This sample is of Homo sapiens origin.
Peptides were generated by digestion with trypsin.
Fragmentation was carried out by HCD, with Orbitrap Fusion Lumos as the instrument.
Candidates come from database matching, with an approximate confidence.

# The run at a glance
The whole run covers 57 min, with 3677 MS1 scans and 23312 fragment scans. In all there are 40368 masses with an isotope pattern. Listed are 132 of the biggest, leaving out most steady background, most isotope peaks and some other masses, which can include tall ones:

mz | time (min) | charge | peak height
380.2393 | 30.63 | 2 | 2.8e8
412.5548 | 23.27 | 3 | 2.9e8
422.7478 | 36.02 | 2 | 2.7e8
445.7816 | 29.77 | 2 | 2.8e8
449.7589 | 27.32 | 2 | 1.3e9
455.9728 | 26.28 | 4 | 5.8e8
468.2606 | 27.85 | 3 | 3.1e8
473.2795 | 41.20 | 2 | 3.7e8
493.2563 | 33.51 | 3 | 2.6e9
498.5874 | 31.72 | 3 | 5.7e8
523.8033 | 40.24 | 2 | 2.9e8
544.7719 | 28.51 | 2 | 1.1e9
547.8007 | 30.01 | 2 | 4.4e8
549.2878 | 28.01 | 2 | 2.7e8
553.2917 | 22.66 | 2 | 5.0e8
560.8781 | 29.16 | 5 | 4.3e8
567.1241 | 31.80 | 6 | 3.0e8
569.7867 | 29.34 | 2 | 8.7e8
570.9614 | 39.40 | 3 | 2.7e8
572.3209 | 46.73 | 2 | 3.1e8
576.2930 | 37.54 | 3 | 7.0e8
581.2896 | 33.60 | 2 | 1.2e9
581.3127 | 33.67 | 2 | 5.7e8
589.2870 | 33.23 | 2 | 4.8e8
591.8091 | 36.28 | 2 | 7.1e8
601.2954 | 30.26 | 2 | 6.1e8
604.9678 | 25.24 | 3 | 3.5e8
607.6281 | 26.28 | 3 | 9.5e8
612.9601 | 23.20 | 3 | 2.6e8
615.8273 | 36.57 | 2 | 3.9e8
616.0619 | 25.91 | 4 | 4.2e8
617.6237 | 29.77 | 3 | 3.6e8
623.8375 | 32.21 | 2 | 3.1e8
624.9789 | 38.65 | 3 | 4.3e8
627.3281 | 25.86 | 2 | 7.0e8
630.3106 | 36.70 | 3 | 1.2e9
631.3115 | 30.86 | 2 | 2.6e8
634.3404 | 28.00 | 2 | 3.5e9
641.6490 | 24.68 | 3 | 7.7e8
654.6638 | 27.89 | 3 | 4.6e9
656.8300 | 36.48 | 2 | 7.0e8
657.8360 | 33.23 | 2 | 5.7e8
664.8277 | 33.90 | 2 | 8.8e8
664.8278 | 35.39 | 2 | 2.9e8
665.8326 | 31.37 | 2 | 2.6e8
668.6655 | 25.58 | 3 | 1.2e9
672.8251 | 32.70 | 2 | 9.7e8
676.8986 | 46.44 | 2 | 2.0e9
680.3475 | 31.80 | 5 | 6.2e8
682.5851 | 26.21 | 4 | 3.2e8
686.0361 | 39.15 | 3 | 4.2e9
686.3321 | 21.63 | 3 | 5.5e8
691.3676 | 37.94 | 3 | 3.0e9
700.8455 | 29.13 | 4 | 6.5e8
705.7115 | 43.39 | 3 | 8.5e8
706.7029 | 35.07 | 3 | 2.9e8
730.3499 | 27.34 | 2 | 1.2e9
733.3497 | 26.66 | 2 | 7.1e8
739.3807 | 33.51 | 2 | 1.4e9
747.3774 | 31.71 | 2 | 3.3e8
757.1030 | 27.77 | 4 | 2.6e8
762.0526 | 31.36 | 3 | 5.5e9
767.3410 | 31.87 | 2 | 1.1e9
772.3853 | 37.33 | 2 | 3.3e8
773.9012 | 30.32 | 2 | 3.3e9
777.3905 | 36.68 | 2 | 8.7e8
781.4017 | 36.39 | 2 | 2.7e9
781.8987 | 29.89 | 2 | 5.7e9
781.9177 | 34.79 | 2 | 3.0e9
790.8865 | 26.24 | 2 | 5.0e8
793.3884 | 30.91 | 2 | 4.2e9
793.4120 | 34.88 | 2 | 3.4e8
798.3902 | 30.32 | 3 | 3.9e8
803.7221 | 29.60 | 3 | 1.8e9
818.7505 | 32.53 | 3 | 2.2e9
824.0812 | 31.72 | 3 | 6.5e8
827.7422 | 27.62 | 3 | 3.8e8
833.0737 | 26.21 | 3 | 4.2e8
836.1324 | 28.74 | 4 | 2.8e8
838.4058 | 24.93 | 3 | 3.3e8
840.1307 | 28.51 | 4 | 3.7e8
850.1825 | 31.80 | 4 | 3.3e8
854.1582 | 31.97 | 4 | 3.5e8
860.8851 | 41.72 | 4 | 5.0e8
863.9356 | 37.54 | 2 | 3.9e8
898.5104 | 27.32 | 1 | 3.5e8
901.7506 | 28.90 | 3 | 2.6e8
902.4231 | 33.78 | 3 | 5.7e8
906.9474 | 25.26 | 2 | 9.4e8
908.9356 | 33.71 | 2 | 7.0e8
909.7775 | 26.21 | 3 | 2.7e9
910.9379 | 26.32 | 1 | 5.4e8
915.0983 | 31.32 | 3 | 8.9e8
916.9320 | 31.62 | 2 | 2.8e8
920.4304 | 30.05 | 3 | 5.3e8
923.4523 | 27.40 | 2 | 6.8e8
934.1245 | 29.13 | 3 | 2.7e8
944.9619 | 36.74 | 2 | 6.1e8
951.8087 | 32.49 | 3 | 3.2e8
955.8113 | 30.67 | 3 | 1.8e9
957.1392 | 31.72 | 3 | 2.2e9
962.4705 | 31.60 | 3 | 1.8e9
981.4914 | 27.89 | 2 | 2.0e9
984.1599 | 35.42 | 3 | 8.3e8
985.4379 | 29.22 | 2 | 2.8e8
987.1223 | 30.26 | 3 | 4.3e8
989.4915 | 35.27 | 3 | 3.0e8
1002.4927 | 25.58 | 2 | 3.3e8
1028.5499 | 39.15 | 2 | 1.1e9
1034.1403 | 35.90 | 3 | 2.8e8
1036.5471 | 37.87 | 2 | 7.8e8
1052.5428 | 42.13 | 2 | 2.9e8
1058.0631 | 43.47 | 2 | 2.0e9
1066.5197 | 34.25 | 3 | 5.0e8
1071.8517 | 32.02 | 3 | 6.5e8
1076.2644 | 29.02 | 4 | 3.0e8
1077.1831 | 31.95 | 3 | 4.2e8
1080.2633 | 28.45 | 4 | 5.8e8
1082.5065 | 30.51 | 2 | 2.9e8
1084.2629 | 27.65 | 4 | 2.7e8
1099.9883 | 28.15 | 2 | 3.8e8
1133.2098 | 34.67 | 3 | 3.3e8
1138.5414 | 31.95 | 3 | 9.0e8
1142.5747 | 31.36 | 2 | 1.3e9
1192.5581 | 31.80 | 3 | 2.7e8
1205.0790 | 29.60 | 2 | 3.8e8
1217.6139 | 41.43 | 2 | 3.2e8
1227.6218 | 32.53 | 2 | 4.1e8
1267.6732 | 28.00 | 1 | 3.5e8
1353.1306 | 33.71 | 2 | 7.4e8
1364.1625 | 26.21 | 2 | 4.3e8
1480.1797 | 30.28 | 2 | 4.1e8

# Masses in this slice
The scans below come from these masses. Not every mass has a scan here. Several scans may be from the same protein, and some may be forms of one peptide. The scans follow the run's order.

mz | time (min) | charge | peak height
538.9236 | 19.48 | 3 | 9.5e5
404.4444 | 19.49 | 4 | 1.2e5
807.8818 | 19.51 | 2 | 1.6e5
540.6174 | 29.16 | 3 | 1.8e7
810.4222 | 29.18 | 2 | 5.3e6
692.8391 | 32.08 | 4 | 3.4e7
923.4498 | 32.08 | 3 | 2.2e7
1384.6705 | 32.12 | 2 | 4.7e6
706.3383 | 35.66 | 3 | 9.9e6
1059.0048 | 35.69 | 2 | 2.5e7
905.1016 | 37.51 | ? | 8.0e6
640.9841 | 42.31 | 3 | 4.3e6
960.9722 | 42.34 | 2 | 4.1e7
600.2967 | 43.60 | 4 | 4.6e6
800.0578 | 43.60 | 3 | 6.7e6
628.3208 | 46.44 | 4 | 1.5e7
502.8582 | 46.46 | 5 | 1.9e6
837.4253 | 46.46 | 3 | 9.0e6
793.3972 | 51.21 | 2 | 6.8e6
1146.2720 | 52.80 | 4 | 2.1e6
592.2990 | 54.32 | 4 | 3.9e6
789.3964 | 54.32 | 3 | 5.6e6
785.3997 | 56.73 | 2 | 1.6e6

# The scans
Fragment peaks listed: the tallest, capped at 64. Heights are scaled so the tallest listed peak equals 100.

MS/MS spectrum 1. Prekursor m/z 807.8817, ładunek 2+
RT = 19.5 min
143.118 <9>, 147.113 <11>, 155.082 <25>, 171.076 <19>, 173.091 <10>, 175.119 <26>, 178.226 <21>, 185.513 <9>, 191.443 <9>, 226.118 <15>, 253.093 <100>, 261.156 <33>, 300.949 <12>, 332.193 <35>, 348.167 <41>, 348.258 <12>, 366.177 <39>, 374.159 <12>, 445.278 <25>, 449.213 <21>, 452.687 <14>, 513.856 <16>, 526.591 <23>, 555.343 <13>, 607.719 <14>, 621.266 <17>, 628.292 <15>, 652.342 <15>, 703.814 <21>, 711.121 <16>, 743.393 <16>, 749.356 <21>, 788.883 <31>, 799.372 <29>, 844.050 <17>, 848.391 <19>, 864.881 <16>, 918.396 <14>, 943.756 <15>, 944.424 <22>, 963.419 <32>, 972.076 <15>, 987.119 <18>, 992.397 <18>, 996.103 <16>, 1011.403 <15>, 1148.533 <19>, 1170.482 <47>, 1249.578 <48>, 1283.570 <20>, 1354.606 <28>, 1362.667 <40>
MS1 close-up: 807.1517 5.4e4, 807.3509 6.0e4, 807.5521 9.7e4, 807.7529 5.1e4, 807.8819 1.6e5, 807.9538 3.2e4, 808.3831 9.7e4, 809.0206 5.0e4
Candidate sequences:
1) HDITGKDC(cam)QDIANK - 99%
Assignments:
- 147.11: y1
- 261.16: y2
- 332.19: y3
- 445.28: y4
- 848.39: y7
- 963.42: y8
- 1148.53: y10
- 1249.58: y11
- 1362.67: y12
- 253.09: b2
- 366.18: b3
- 652.34: b6
- 1170.48: b10
- 1283.57: b11
- 1354.61: b12
- 348.17: b3-H2O
- 449.21: b4-H2O
- 749.36: b7-H2O
- 799.37: p-NH3 2+

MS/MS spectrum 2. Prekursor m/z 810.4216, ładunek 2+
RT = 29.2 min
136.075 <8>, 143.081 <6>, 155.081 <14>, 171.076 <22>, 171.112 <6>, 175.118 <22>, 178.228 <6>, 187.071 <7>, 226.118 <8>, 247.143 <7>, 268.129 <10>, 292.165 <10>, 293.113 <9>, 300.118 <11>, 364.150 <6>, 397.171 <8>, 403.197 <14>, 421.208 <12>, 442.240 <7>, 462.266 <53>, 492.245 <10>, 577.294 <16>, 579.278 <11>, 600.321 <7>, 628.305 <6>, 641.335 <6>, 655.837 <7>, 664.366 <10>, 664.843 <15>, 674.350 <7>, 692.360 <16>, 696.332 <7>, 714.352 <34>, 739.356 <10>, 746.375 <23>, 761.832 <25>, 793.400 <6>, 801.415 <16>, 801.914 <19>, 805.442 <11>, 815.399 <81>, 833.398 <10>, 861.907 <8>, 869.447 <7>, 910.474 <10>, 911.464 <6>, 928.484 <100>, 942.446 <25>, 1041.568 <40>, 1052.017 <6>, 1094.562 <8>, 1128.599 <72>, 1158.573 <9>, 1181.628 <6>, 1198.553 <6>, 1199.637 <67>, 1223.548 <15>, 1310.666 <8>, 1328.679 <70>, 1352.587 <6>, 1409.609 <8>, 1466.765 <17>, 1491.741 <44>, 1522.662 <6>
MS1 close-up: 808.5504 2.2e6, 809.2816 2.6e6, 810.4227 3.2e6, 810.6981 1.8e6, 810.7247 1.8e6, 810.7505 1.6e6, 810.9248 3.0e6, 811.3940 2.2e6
Candidate sequences:
1) KYEASILTHDSSIR - 99%
Assignments:
- 175.12: y1
- 462.27: y4
- 577.29: y5
- 714.35: y6
- 815.40: y7
- 928.48: y8
- 1041.57: y9
- 1128.60: y10
- 1199.64: y11
- 600.32: y11 2+
- 1328.68: y12
- 664.84: y12 2+
- 1491.74: y13
- 746.38: y13 2+
- 292.17: b2
- 421.21: b3
- 492.25: b4
- 579.28: b5
- 692.36: b6
- 805.44: b7
- 1158.57: b10
- 910.47: y8-H2O
- 911.46: y8-NH3
- 1181.63: y11-H2O
- 1310.67: y12-H2O
- 655.84: y12-H2O 2+
- 403.20: b3-H2O
- 674.35: b6-H2O
- 664.37: a6
- 801.42: p-H2O 2+
- 801.91: p-NH3 2+
- 293.11: int YE
- 364.15: int YEA
- 136.08: imm(Y)

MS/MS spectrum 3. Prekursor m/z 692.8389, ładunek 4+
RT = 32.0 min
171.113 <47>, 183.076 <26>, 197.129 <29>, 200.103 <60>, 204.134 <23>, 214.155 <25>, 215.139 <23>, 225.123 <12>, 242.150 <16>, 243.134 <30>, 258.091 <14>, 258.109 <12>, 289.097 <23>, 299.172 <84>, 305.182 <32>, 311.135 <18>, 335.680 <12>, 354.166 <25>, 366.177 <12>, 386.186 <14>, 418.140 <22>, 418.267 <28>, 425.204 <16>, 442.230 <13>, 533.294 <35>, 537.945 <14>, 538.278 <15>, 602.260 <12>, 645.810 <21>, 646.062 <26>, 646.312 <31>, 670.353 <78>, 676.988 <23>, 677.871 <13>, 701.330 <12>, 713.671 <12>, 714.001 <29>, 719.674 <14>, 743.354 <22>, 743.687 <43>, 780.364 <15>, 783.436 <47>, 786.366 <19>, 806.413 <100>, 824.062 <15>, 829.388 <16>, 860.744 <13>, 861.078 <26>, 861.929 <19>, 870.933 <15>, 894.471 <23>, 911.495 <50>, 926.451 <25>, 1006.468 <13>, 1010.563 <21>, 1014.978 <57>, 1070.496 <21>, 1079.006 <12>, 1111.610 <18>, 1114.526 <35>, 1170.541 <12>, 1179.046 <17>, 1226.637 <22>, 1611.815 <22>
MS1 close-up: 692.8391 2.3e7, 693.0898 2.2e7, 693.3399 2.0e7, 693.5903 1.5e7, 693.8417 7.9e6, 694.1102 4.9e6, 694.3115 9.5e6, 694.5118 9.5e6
Candidate sequences:
1) VAQLEAQC(cam)QEPC(cam)KDTVQIHDITGK - 99%
Assignments:
- 204.13: y2
- 305.18: y3
- 418.27: y4
- 533.29: y5
- 670.35: y6
- 335.68: y6 2+
- 783.44: y7
- 911.50: y8
- 1010.56: y9
- 1111.61: y10
- 1226.64: y11
- 677.87: y12 2+
- 1611.82: y14
- 806.41: y14 2+
- 537.95: y14 3+
- 870.93: y15 2+
- 1014.98: y17 2+
- 676.99: y17 3+
- 1079.01: y18 2+
- 719.67: y18 3+
- 1114.53: y19 2+
- 743.35: y19 3+
- 1179.05: y20 2+
- 786.37: y20 3+
- 824.06: y21 3+
- 171.11: b2
- 299.17: b3
- 894.47: y8-NH3
- 861.93: y15-H2O 2+
- 926.45: y16-NH3 2+
- 1006.47: y17-NH3 2+
- 1070.50: y18-NH3 2+
- 1170.54: y20-NH3 2+
- 197.13: int IT-H2O
- 200.10: int AQ
- 214.16: int QL-CO
- 215.14: int IT
- 225.12: int LE-H2O
- 242.15: int QL
- 243.13: int LE
- 258.09: int PC(cam)
- 258.11: int QE
- 289.10: int QC(cam)
- 366.18: int IHD
- 386.19: int PC(cam)K
- 418.14: int C(cam)QE
- 442.23: int AQLE
- 602.26: int PC(cam)KDT
- 701.33: int PC(cam)KDTV
- 538.28: y14 3+ isotope
- 743.69: y19 3+ isotope

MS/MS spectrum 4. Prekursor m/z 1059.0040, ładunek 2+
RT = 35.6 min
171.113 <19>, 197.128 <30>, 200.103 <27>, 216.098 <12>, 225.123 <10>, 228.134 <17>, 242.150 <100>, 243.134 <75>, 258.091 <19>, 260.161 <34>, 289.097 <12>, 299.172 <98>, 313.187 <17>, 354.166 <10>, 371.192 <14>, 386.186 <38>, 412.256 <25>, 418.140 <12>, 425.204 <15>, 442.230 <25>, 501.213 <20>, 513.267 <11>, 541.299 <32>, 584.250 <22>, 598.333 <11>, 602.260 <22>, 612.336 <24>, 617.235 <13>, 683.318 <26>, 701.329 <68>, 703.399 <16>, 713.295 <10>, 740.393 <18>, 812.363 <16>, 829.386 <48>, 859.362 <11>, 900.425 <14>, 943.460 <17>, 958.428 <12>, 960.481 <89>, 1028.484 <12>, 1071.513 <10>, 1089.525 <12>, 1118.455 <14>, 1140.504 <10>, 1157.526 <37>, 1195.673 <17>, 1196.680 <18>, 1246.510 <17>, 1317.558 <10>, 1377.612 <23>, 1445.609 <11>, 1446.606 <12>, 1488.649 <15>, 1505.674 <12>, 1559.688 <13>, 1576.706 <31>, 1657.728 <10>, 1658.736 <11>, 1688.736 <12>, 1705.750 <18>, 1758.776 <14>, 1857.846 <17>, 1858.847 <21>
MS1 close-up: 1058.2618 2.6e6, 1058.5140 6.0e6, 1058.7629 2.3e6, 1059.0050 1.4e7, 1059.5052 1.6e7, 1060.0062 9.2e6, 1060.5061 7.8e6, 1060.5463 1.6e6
Against scan 3, this peptide measures about 651.33 Da lighter. The peaks in common include scan 3's b2 and b3. Shifted by that mass: scan 3's y8 to 260.16 (y2 here), y14 to 960.48 (y8 here).
Candidate sequences:
1) VAQLEAQC(cam)QEPC(cam)KDTVQI - 99%
Assignments:
- 260.16: y2
- 703.40: y6
- 960.48: y8
- 1089.53: y9
- 1377.61: y11
- 1505.67: y12
- 1576.71: y13
- 1705.75: y14
- 171.11: b2
- 299.17: b3
- 412.26: b4
- 541.30: b5
- 612.34: b6
- 740.39: b7
- 900.43: b8
- 1028.48: b9
- 1157.53: b10
- 1657.73: b14
- 1758.78: b15
- 1857.85: b16
- 242.15: y2-H2O
- 243.13: y2-NH3
- 943.46: y8-NH3
- 1071.51: y9-H2O
- 1488.65: y12-NH3
- 1559.69: y13-NH3
- 1688.74: y14-NH3
- 1140.50: b10-NH3
- 200.10: int AQ
- 228.13: int VQ
- 258.09: int PC(cam)
- 289.10: int QC(cam)
- 313.19: int AQL
- 371.19: int QLE
- 386.19: int PC(cam)K
- 418.14: int C(cam)QE
- 442.23: int AQLE
- 501.21: int PC(cam)KD
- 602.26: int PC(cam)KDT
- 701.33: int PC(cam)KDTV
- 1658.74: b14 isotope
- 1858.85: b16 isotope

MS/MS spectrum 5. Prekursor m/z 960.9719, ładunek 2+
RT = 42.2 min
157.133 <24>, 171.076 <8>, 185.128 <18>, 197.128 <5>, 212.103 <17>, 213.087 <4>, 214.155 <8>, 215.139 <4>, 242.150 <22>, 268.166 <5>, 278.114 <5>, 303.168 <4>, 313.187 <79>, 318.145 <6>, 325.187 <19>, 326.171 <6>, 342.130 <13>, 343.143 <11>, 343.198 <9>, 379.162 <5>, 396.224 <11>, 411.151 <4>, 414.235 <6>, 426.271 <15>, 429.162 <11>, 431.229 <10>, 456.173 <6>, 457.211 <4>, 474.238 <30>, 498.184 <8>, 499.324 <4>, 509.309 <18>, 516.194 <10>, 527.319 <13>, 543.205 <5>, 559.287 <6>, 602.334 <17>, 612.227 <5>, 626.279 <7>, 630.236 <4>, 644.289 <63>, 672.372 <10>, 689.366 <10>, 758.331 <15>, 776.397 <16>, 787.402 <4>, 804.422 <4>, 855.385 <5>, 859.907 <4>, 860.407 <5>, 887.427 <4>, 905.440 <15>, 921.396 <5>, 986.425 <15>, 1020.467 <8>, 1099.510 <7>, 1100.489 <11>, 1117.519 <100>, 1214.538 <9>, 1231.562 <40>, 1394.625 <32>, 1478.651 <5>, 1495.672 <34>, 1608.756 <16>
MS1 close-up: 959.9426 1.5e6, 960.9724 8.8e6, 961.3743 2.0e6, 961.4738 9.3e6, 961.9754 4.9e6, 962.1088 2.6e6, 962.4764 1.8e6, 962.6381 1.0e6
Candidate sequences:
1) AIQLTYNPDESSKPNMI - 99%
Assignments:
- 474.24: y4
- 602.33: y5
- 689.37: y6
- 776.40: y7
- 905.44: y8
- 1020.47: y9
- 1117.52: y10
- 1231.56: y11
- 1394.63: y12
- 1495.67: y13
- 1608.76: y14
- 185.13: b2
- 313.19: b3
- 426.27: b4
- 527.32: b5
- 804.42: b7
- 457.21: y4-NH3
- 887.43: y8-H2O
- 1099.51: y10-H2O
- 1100.49: y10-NH3
- 1214.54: y11-NH3
- 1478.65: y13-NH3
- 859.91: y15-H2O 2+
- 509.31: b5-H2O
- 672.37: b6-H2O
- 787.40: b7-NH3
- 157.13: a2
- 499.32: a5
- 197.13: int LT-H2O
- 212.10: int NP
- 213.09: int PD
- 214.16: int IQ-CO
- 215.14: int LT
- 242.15: int IQ
- 278.11: int YN
- 303.17: int SSK
- 325.19: int QLT-H2O
- 342.13: int PDE
- 343.14: int PNM
- 343.20: int QLT
- 379.16: int TYN
- 429.16: int PDES
- 456.17: int NPDE
- 516.19: int PDESS
- 644.29: int PDESSK
- 860.41: y15-H2O 2+ isotope

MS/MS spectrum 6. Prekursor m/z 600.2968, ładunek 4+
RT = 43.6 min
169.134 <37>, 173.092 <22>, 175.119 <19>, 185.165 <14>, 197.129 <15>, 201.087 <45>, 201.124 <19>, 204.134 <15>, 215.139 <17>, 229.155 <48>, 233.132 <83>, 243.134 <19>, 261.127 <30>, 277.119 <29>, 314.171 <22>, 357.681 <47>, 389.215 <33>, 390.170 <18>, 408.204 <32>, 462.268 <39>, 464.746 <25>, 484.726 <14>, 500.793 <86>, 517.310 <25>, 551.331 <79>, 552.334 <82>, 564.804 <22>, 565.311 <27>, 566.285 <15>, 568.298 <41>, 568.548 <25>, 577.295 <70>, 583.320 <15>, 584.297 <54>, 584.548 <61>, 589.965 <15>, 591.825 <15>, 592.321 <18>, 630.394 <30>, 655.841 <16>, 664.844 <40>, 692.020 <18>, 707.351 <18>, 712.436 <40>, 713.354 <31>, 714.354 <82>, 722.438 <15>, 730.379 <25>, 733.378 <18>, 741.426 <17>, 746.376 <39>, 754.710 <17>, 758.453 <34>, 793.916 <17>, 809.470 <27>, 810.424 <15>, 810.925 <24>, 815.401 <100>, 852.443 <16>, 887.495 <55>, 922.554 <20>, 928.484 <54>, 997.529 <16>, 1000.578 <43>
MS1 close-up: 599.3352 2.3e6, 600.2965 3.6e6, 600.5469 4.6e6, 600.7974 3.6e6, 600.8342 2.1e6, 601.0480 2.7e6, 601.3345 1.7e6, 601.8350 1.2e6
Compared with scan 2, this peptide measures about 778.33 Da heavier. Recurring here: scan 2's y1, y4, y5, y6, y7, y8, y12 2+ and y13 2+.
Candidate sequences:
1) M(ox)LEEIM(ox)KYEASILTHDSSIR - 99%
Assignments:
- 175.12: y1
- 462.27: y4
- 577.30: y5
- 714.35: y6
- 357.68: y6 2+
- 815.40: y7
- 408.20: y7 2+
- 928.48: y8
- 464.75: y8 2+
- 564.80: y10 2+
- 664.84: y12 2+
- 746.38: y13 2+
- 810.42: y14 2+
- 713.35: y18 3+
- 261.13: b2
- 390.17: b3
- 655.84: y12-H2O 2+
- 197.13: b2-CH4SO
- 568.30: b5-CH4SO
- 233.13: a2
- 584.30: p-CH4SO 4+
- 565.31: y10 2+ isotope
- 584.55: p-CH4SO 4+ isotope
- 810.93: y14 2+ isotope

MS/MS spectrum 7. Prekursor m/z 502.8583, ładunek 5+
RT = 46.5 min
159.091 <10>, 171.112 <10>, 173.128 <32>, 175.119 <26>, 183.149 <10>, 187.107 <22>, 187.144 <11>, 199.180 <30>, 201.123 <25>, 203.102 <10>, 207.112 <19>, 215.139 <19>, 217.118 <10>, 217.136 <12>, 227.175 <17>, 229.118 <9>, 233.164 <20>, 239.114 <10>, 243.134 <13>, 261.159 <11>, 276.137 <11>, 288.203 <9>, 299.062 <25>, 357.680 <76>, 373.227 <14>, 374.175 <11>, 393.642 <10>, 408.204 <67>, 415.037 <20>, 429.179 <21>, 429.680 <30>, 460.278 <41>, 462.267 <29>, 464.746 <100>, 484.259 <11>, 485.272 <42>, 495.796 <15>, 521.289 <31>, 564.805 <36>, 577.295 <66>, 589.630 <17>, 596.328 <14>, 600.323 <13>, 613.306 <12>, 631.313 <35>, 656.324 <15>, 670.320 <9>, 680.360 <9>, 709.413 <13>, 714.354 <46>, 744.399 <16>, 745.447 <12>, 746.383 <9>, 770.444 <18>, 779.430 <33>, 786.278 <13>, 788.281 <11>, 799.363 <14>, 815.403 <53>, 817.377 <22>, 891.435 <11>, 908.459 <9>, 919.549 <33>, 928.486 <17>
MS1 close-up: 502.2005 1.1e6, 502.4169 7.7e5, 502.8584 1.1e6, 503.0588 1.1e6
Compared with scan 6, this peptide measures about 112.10 Da heavier. The peaks in common include scan 6's y6, y6 2+, y7, y7 2+, y8, y8 2+, y10 2+ and y13 2+. Moved by the same mass: scan 6's b2 to 373.23 (b3 here).
Candidate sequences:
1) KMLEEIM(ox)KYEASILTHDSSIR - 99%
Assignments:
- 175.12: y1
- 288.20: y2
- 462.27: y4
- 577.30: y5
- 714.35: y6
- 357.68: y6 2+
- 815.40: y7
- 408.20: y7 2+
- 928.49: y8
- 464.75: y8 2+
- 521.29: y9 2+
- 564.81: y10 2+
- 600.32: y11 2+
- 746.38: y13 2+
- 589.63: y15 3+
- 373.23: b3
- 631.31: b5
- 744.40: b6
- 891.44: b7
- 656.32: b10 2+
- 484.26: b4-H2O
- 613.31: b5-H2O
- 173.13: int SI-CO
- 187.14: int LT-CO
- 199.18: int IL-CO
- 201.12: int SI
- 215.14: int LT
- 227.18: int IL
- 239.11: int TH
- 243.13: int LE
- 276.14: int M(ox)K
- 374.18: int MLE

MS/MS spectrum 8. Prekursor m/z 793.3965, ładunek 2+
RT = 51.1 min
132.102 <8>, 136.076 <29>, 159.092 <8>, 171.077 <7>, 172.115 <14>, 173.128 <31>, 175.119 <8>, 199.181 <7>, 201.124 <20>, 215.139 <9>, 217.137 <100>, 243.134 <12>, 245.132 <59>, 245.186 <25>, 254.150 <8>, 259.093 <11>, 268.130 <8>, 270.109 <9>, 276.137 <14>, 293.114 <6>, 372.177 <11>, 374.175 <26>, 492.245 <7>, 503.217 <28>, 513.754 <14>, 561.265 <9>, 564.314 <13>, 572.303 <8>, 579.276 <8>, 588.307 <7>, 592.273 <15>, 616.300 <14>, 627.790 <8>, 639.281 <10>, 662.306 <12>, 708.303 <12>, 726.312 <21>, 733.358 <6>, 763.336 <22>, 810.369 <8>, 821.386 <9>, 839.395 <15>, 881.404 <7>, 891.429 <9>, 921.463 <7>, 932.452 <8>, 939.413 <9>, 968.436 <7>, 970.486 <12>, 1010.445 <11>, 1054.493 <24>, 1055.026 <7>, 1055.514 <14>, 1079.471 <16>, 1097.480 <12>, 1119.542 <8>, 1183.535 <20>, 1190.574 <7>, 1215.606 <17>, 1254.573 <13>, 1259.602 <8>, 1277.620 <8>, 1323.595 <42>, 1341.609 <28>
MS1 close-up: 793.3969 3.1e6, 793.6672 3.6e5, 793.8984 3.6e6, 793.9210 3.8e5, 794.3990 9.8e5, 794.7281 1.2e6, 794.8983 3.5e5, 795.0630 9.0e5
Candidate sequences:
1) MLEEIM(ox)KYEASIL - 99%
Assignments:
- 132.10: y1
- 245.19: y2
- 970.49: y8
- 245.13: b2
- 374.18: b3
- 503.22: b4
- 616.30: b5
- 763.34: b6
- 891.43: b7
- 1054.49: b8
- 1183.54: b9
- 592.27: b9 2+
- 1254.57: b10
- 627.79: b10 2+
- 1341.61: b11
- 1119.54: b9-CH4SO
- 1190.57: b10-CH4SO
- 1323.60: b11-H2O
- 662.31: b11-H2O 2+
- 217.14: a2
- 588.31: a5
- 173.13: int SI-CO
- 201.12: int SI
- 215.14: int LE-CO
- 243.13: int LE
- 259.09: int EE
- 276.14: int M(ox)K
- 293.11: int YE
- 372.18: int LEE
- 492.25: int KYEA
- 136.08: imm(Y)

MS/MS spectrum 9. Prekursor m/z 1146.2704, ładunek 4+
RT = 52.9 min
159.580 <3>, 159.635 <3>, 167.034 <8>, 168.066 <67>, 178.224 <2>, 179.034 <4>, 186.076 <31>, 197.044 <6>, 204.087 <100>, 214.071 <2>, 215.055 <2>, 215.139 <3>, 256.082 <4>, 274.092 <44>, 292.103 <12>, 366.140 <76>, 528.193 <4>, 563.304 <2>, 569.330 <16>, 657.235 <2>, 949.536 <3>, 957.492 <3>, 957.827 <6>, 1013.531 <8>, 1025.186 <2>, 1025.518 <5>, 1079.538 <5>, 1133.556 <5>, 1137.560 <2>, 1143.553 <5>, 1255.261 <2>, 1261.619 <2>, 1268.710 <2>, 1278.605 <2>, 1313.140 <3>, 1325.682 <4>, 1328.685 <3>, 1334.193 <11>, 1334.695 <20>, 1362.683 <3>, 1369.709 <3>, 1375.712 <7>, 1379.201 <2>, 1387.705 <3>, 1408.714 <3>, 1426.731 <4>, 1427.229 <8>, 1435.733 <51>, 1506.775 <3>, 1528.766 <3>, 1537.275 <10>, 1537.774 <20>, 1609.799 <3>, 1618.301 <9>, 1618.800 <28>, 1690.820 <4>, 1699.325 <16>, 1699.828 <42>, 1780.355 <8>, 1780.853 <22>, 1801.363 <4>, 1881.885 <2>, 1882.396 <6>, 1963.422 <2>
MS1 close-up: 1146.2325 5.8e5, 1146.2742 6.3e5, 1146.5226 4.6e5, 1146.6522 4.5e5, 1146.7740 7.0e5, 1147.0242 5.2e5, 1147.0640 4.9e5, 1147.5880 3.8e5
Candidate sequences: no confident match

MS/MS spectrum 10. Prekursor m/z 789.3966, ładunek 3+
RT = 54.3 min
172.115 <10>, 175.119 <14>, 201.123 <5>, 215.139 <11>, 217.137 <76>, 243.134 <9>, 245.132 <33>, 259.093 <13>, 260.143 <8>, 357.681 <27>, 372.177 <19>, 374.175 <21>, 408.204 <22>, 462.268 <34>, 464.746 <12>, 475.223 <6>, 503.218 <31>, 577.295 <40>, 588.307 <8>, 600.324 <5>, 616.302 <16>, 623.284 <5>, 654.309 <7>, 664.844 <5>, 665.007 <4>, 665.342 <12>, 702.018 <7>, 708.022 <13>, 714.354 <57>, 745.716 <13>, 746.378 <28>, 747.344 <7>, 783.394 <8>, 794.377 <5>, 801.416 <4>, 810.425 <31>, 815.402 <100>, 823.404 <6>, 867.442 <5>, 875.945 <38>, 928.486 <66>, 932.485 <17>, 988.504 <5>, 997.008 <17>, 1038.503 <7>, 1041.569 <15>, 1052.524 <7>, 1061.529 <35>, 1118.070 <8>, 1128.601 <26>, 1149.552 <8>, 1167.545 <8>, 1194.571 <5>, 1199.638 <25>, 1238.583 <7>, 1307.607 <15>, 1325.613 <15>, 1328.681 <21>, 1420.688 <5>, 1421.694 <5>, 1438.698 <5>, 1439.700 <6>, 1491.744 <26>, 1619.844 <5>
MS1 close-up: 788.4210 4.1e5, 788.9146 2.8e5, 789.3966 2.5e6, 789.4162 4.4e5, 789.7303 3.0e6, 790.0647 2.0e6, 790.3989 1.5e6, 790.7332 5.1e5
Compared with scan 6, this peptide measures about 31.99 Da lighter. The peaks in common include scan 6's y6 2+, y7, y7 2+, y8, y8 2+, y12 2+, y13 2+ and y14 2+.
Candidate sequences:
1) MLEEIMKYEASILTHDSSIR - 99%
Assignments:
- 175.12: y1
- 462.27: y4
- 577.30: y5
- 714.35: y6
- 357.68: y6 2+
- 815.40: y7
- 408.20: y7 2+
- 928.49: y8
- 464.75: y8 2+
- 1041.57: y9
- 1128.60: y10
- 1199.64: y11
- 600.32: y11 2+
- 1328.68: y12
- 664.84: y12 2+
- 1491.74: y13
- 746.38: y13 2+
- 1619.84: y14
- 810.43: y14 2+
- 875.95: y15 2+
- 932.49: y16 2+
- 997.01: y17 2+
- 665.01: y17 3+
- 1061.53: y18 2+
- 708.02: y18 3+
- 1118.07: y19 2+
- 745.72: y19 3+
- 245.13: b2
- 374.18: b3
- 503.22: b4
- 616.30: b5
- 747.34: b6
- 1038.50: b8
- 1167.55: b9
- 1238.58: b10
- 1325.61: b11
- 1438.70: b12
- 801.42: y14-H2O 2+
- 1052.52: y18-H2O 2+
- 1307.61: b11-H2O
- 654.31: b11-H2O 2+
- 1420.69: b12-H2O
- 217.14: a2
- 475.22: a4
- 588.31: a5
- 783.39: p-H2O 3+
- 201.12: int SI
- 215.14: int LT
- 243.13: int LE
- 259.09: int EE
- 260.14: int MK
- 372.18: int LEE
- 1421.69: b12-H2O isotope
- 1439.70: b12 isotope

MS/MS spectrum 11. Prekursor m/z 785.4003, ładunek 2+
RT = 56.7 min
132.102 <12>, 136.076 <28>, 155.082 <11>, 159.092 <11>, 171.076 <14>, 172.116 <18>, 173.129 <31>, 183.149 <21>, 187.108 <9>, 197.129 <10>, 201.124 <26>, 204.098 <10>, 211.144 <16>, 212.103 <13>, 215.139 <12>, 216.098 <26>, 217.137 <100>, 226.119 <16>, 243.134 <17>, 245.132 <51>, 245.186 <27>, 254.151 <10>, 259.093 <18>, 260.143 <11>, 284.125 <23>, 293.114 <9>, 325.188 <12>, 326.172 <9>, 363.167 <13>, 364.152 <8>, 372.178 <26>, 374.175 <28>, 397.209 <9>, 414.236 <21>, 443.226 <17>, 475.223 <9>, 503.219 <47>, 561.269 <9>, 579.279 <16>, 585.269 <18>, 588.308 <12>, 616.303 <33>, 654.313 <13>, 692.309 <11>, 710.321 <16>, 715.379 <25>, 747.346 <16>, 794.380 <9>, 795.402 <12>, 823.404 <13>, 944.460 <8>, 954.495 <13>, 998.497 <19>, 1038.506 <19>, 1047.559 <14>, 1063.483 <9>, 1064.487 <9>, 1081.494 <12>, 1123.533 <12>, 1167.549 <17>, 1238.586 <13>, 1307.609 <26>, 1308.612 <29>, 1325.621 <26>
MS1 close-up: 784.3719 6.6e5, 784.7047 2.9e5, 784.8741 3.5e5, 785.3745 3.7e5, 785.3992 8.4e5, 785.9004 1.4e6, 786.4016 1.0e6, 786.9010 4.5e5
Compared with scan 8, the neutral mass is about 15.99 Da lighter. Recurring here: that scan's b2, b3, b4, b5, y1 and y2. Shifted by that mass: scan 8's b6 to 747.35, b8 to 1038.51, b9 to 1167.55, b10 to 1238.59, b11 to 1325.62.
Candidate sequences:
1) MLEEIMKYEASIL - 99%
Assignments:
- 132.10: y1
- 245.19: y2
- 954.50: y8
- 245.13: b2
- 374.18: b3
- 503.22: b4
- 616.30: b5
- 747.35: b6
- 1038.51: b8
- 1167.55: b9
- 1238.59: b10
- 1325.62: b11
- 1307.61: b11-H2O
- 654.31: b11-H2O 2+
- 217.14: a2
- 475.22: a4
- 588.31: a5
- 364.15: int YEA
- 372.18: int LEE
- 136.08: imm(Y)
- 1308.61: b11-H2O isotope

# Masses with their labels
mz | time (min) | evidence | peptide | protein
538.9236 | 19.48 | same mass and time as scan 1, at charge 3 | HDITGKDC(cam)QDIANK | FGG
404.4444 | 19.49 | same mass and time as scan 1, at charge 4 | HDITGKDC(cam)QDIANK | FGG
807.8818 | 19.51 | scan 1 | HDITGKDC(cam)QDIANK | FGG
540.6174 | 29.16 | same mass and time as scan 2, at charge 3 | KYEASILTHDSSIR | FGG
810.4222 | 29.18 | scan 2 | KYEASILTHDSSIR | FGG
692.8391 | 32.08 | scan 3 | VAQLEAQC(cam)QEPC(cam)KDTVQIHDITGK | FGG
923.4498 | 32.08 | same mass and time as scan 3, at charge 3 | VAQLEAQC(cam)QEPC(cam)KDTVQIHDITGK | FGG
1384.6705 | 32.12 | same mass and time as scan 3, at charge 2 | VAQLEAQC(cam)QEPC(cam)KDTVQIHDITGK | FGG
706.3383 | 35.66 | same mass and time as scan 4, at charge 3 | VAQLEAQC(cam)QEPC(cam)KDTVQI | FGG
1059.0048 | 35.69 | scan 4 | VAQLEAQC(cam)QEPC(cam)KDTVQI | FGG
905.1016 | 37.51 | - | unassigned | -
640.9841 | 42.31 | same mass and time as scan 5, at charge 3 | AIQLTYNPDESSKPNMI | FGG
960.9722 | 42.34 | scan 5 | AIQLTYNPDESSKPNMI | FGG
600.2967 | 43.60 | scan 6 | M(ox)LEEIM(ox)KYEASILTHDSSIR | FGG
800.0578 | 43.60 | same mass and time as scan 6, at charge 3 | M(ox)LEEIM(ox)KYEASILTHDSSIR | FGG
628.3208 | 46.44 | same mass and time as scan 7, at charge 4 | KMLEEIM(ox)KYEASILTHDSSIR | FGG
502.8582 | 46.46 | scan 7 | KMLEEIM(ox)KYEASILTHDSSIR | FGG
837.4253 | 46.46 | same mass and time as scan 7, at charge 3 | KMLEEIM(ox)KYEASILTHDSSIR | FGG
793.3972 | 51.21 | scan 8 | MLEEIM(ox)KYEASIL | FGG
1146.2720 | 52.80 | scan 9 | unassigned | -
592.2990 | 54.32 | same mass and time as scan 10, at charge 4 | MLEEIMKYEASILTHDSSIR | FGG
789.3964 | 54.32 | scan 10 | MLEEIMKYEASILTHDSSIR | FGG
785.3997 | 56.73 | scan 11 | MLEEIMKYEASIL | FGG

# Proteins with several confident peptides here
- Scans 1, 2, 3, 4, 5, 6, 7, 8, 10 and 11: 8 peptides of Fibrinogen gamma chain (FGG, P02679). These scans cover residues 89-105, 114-134 and 154-185 of its 453 residues.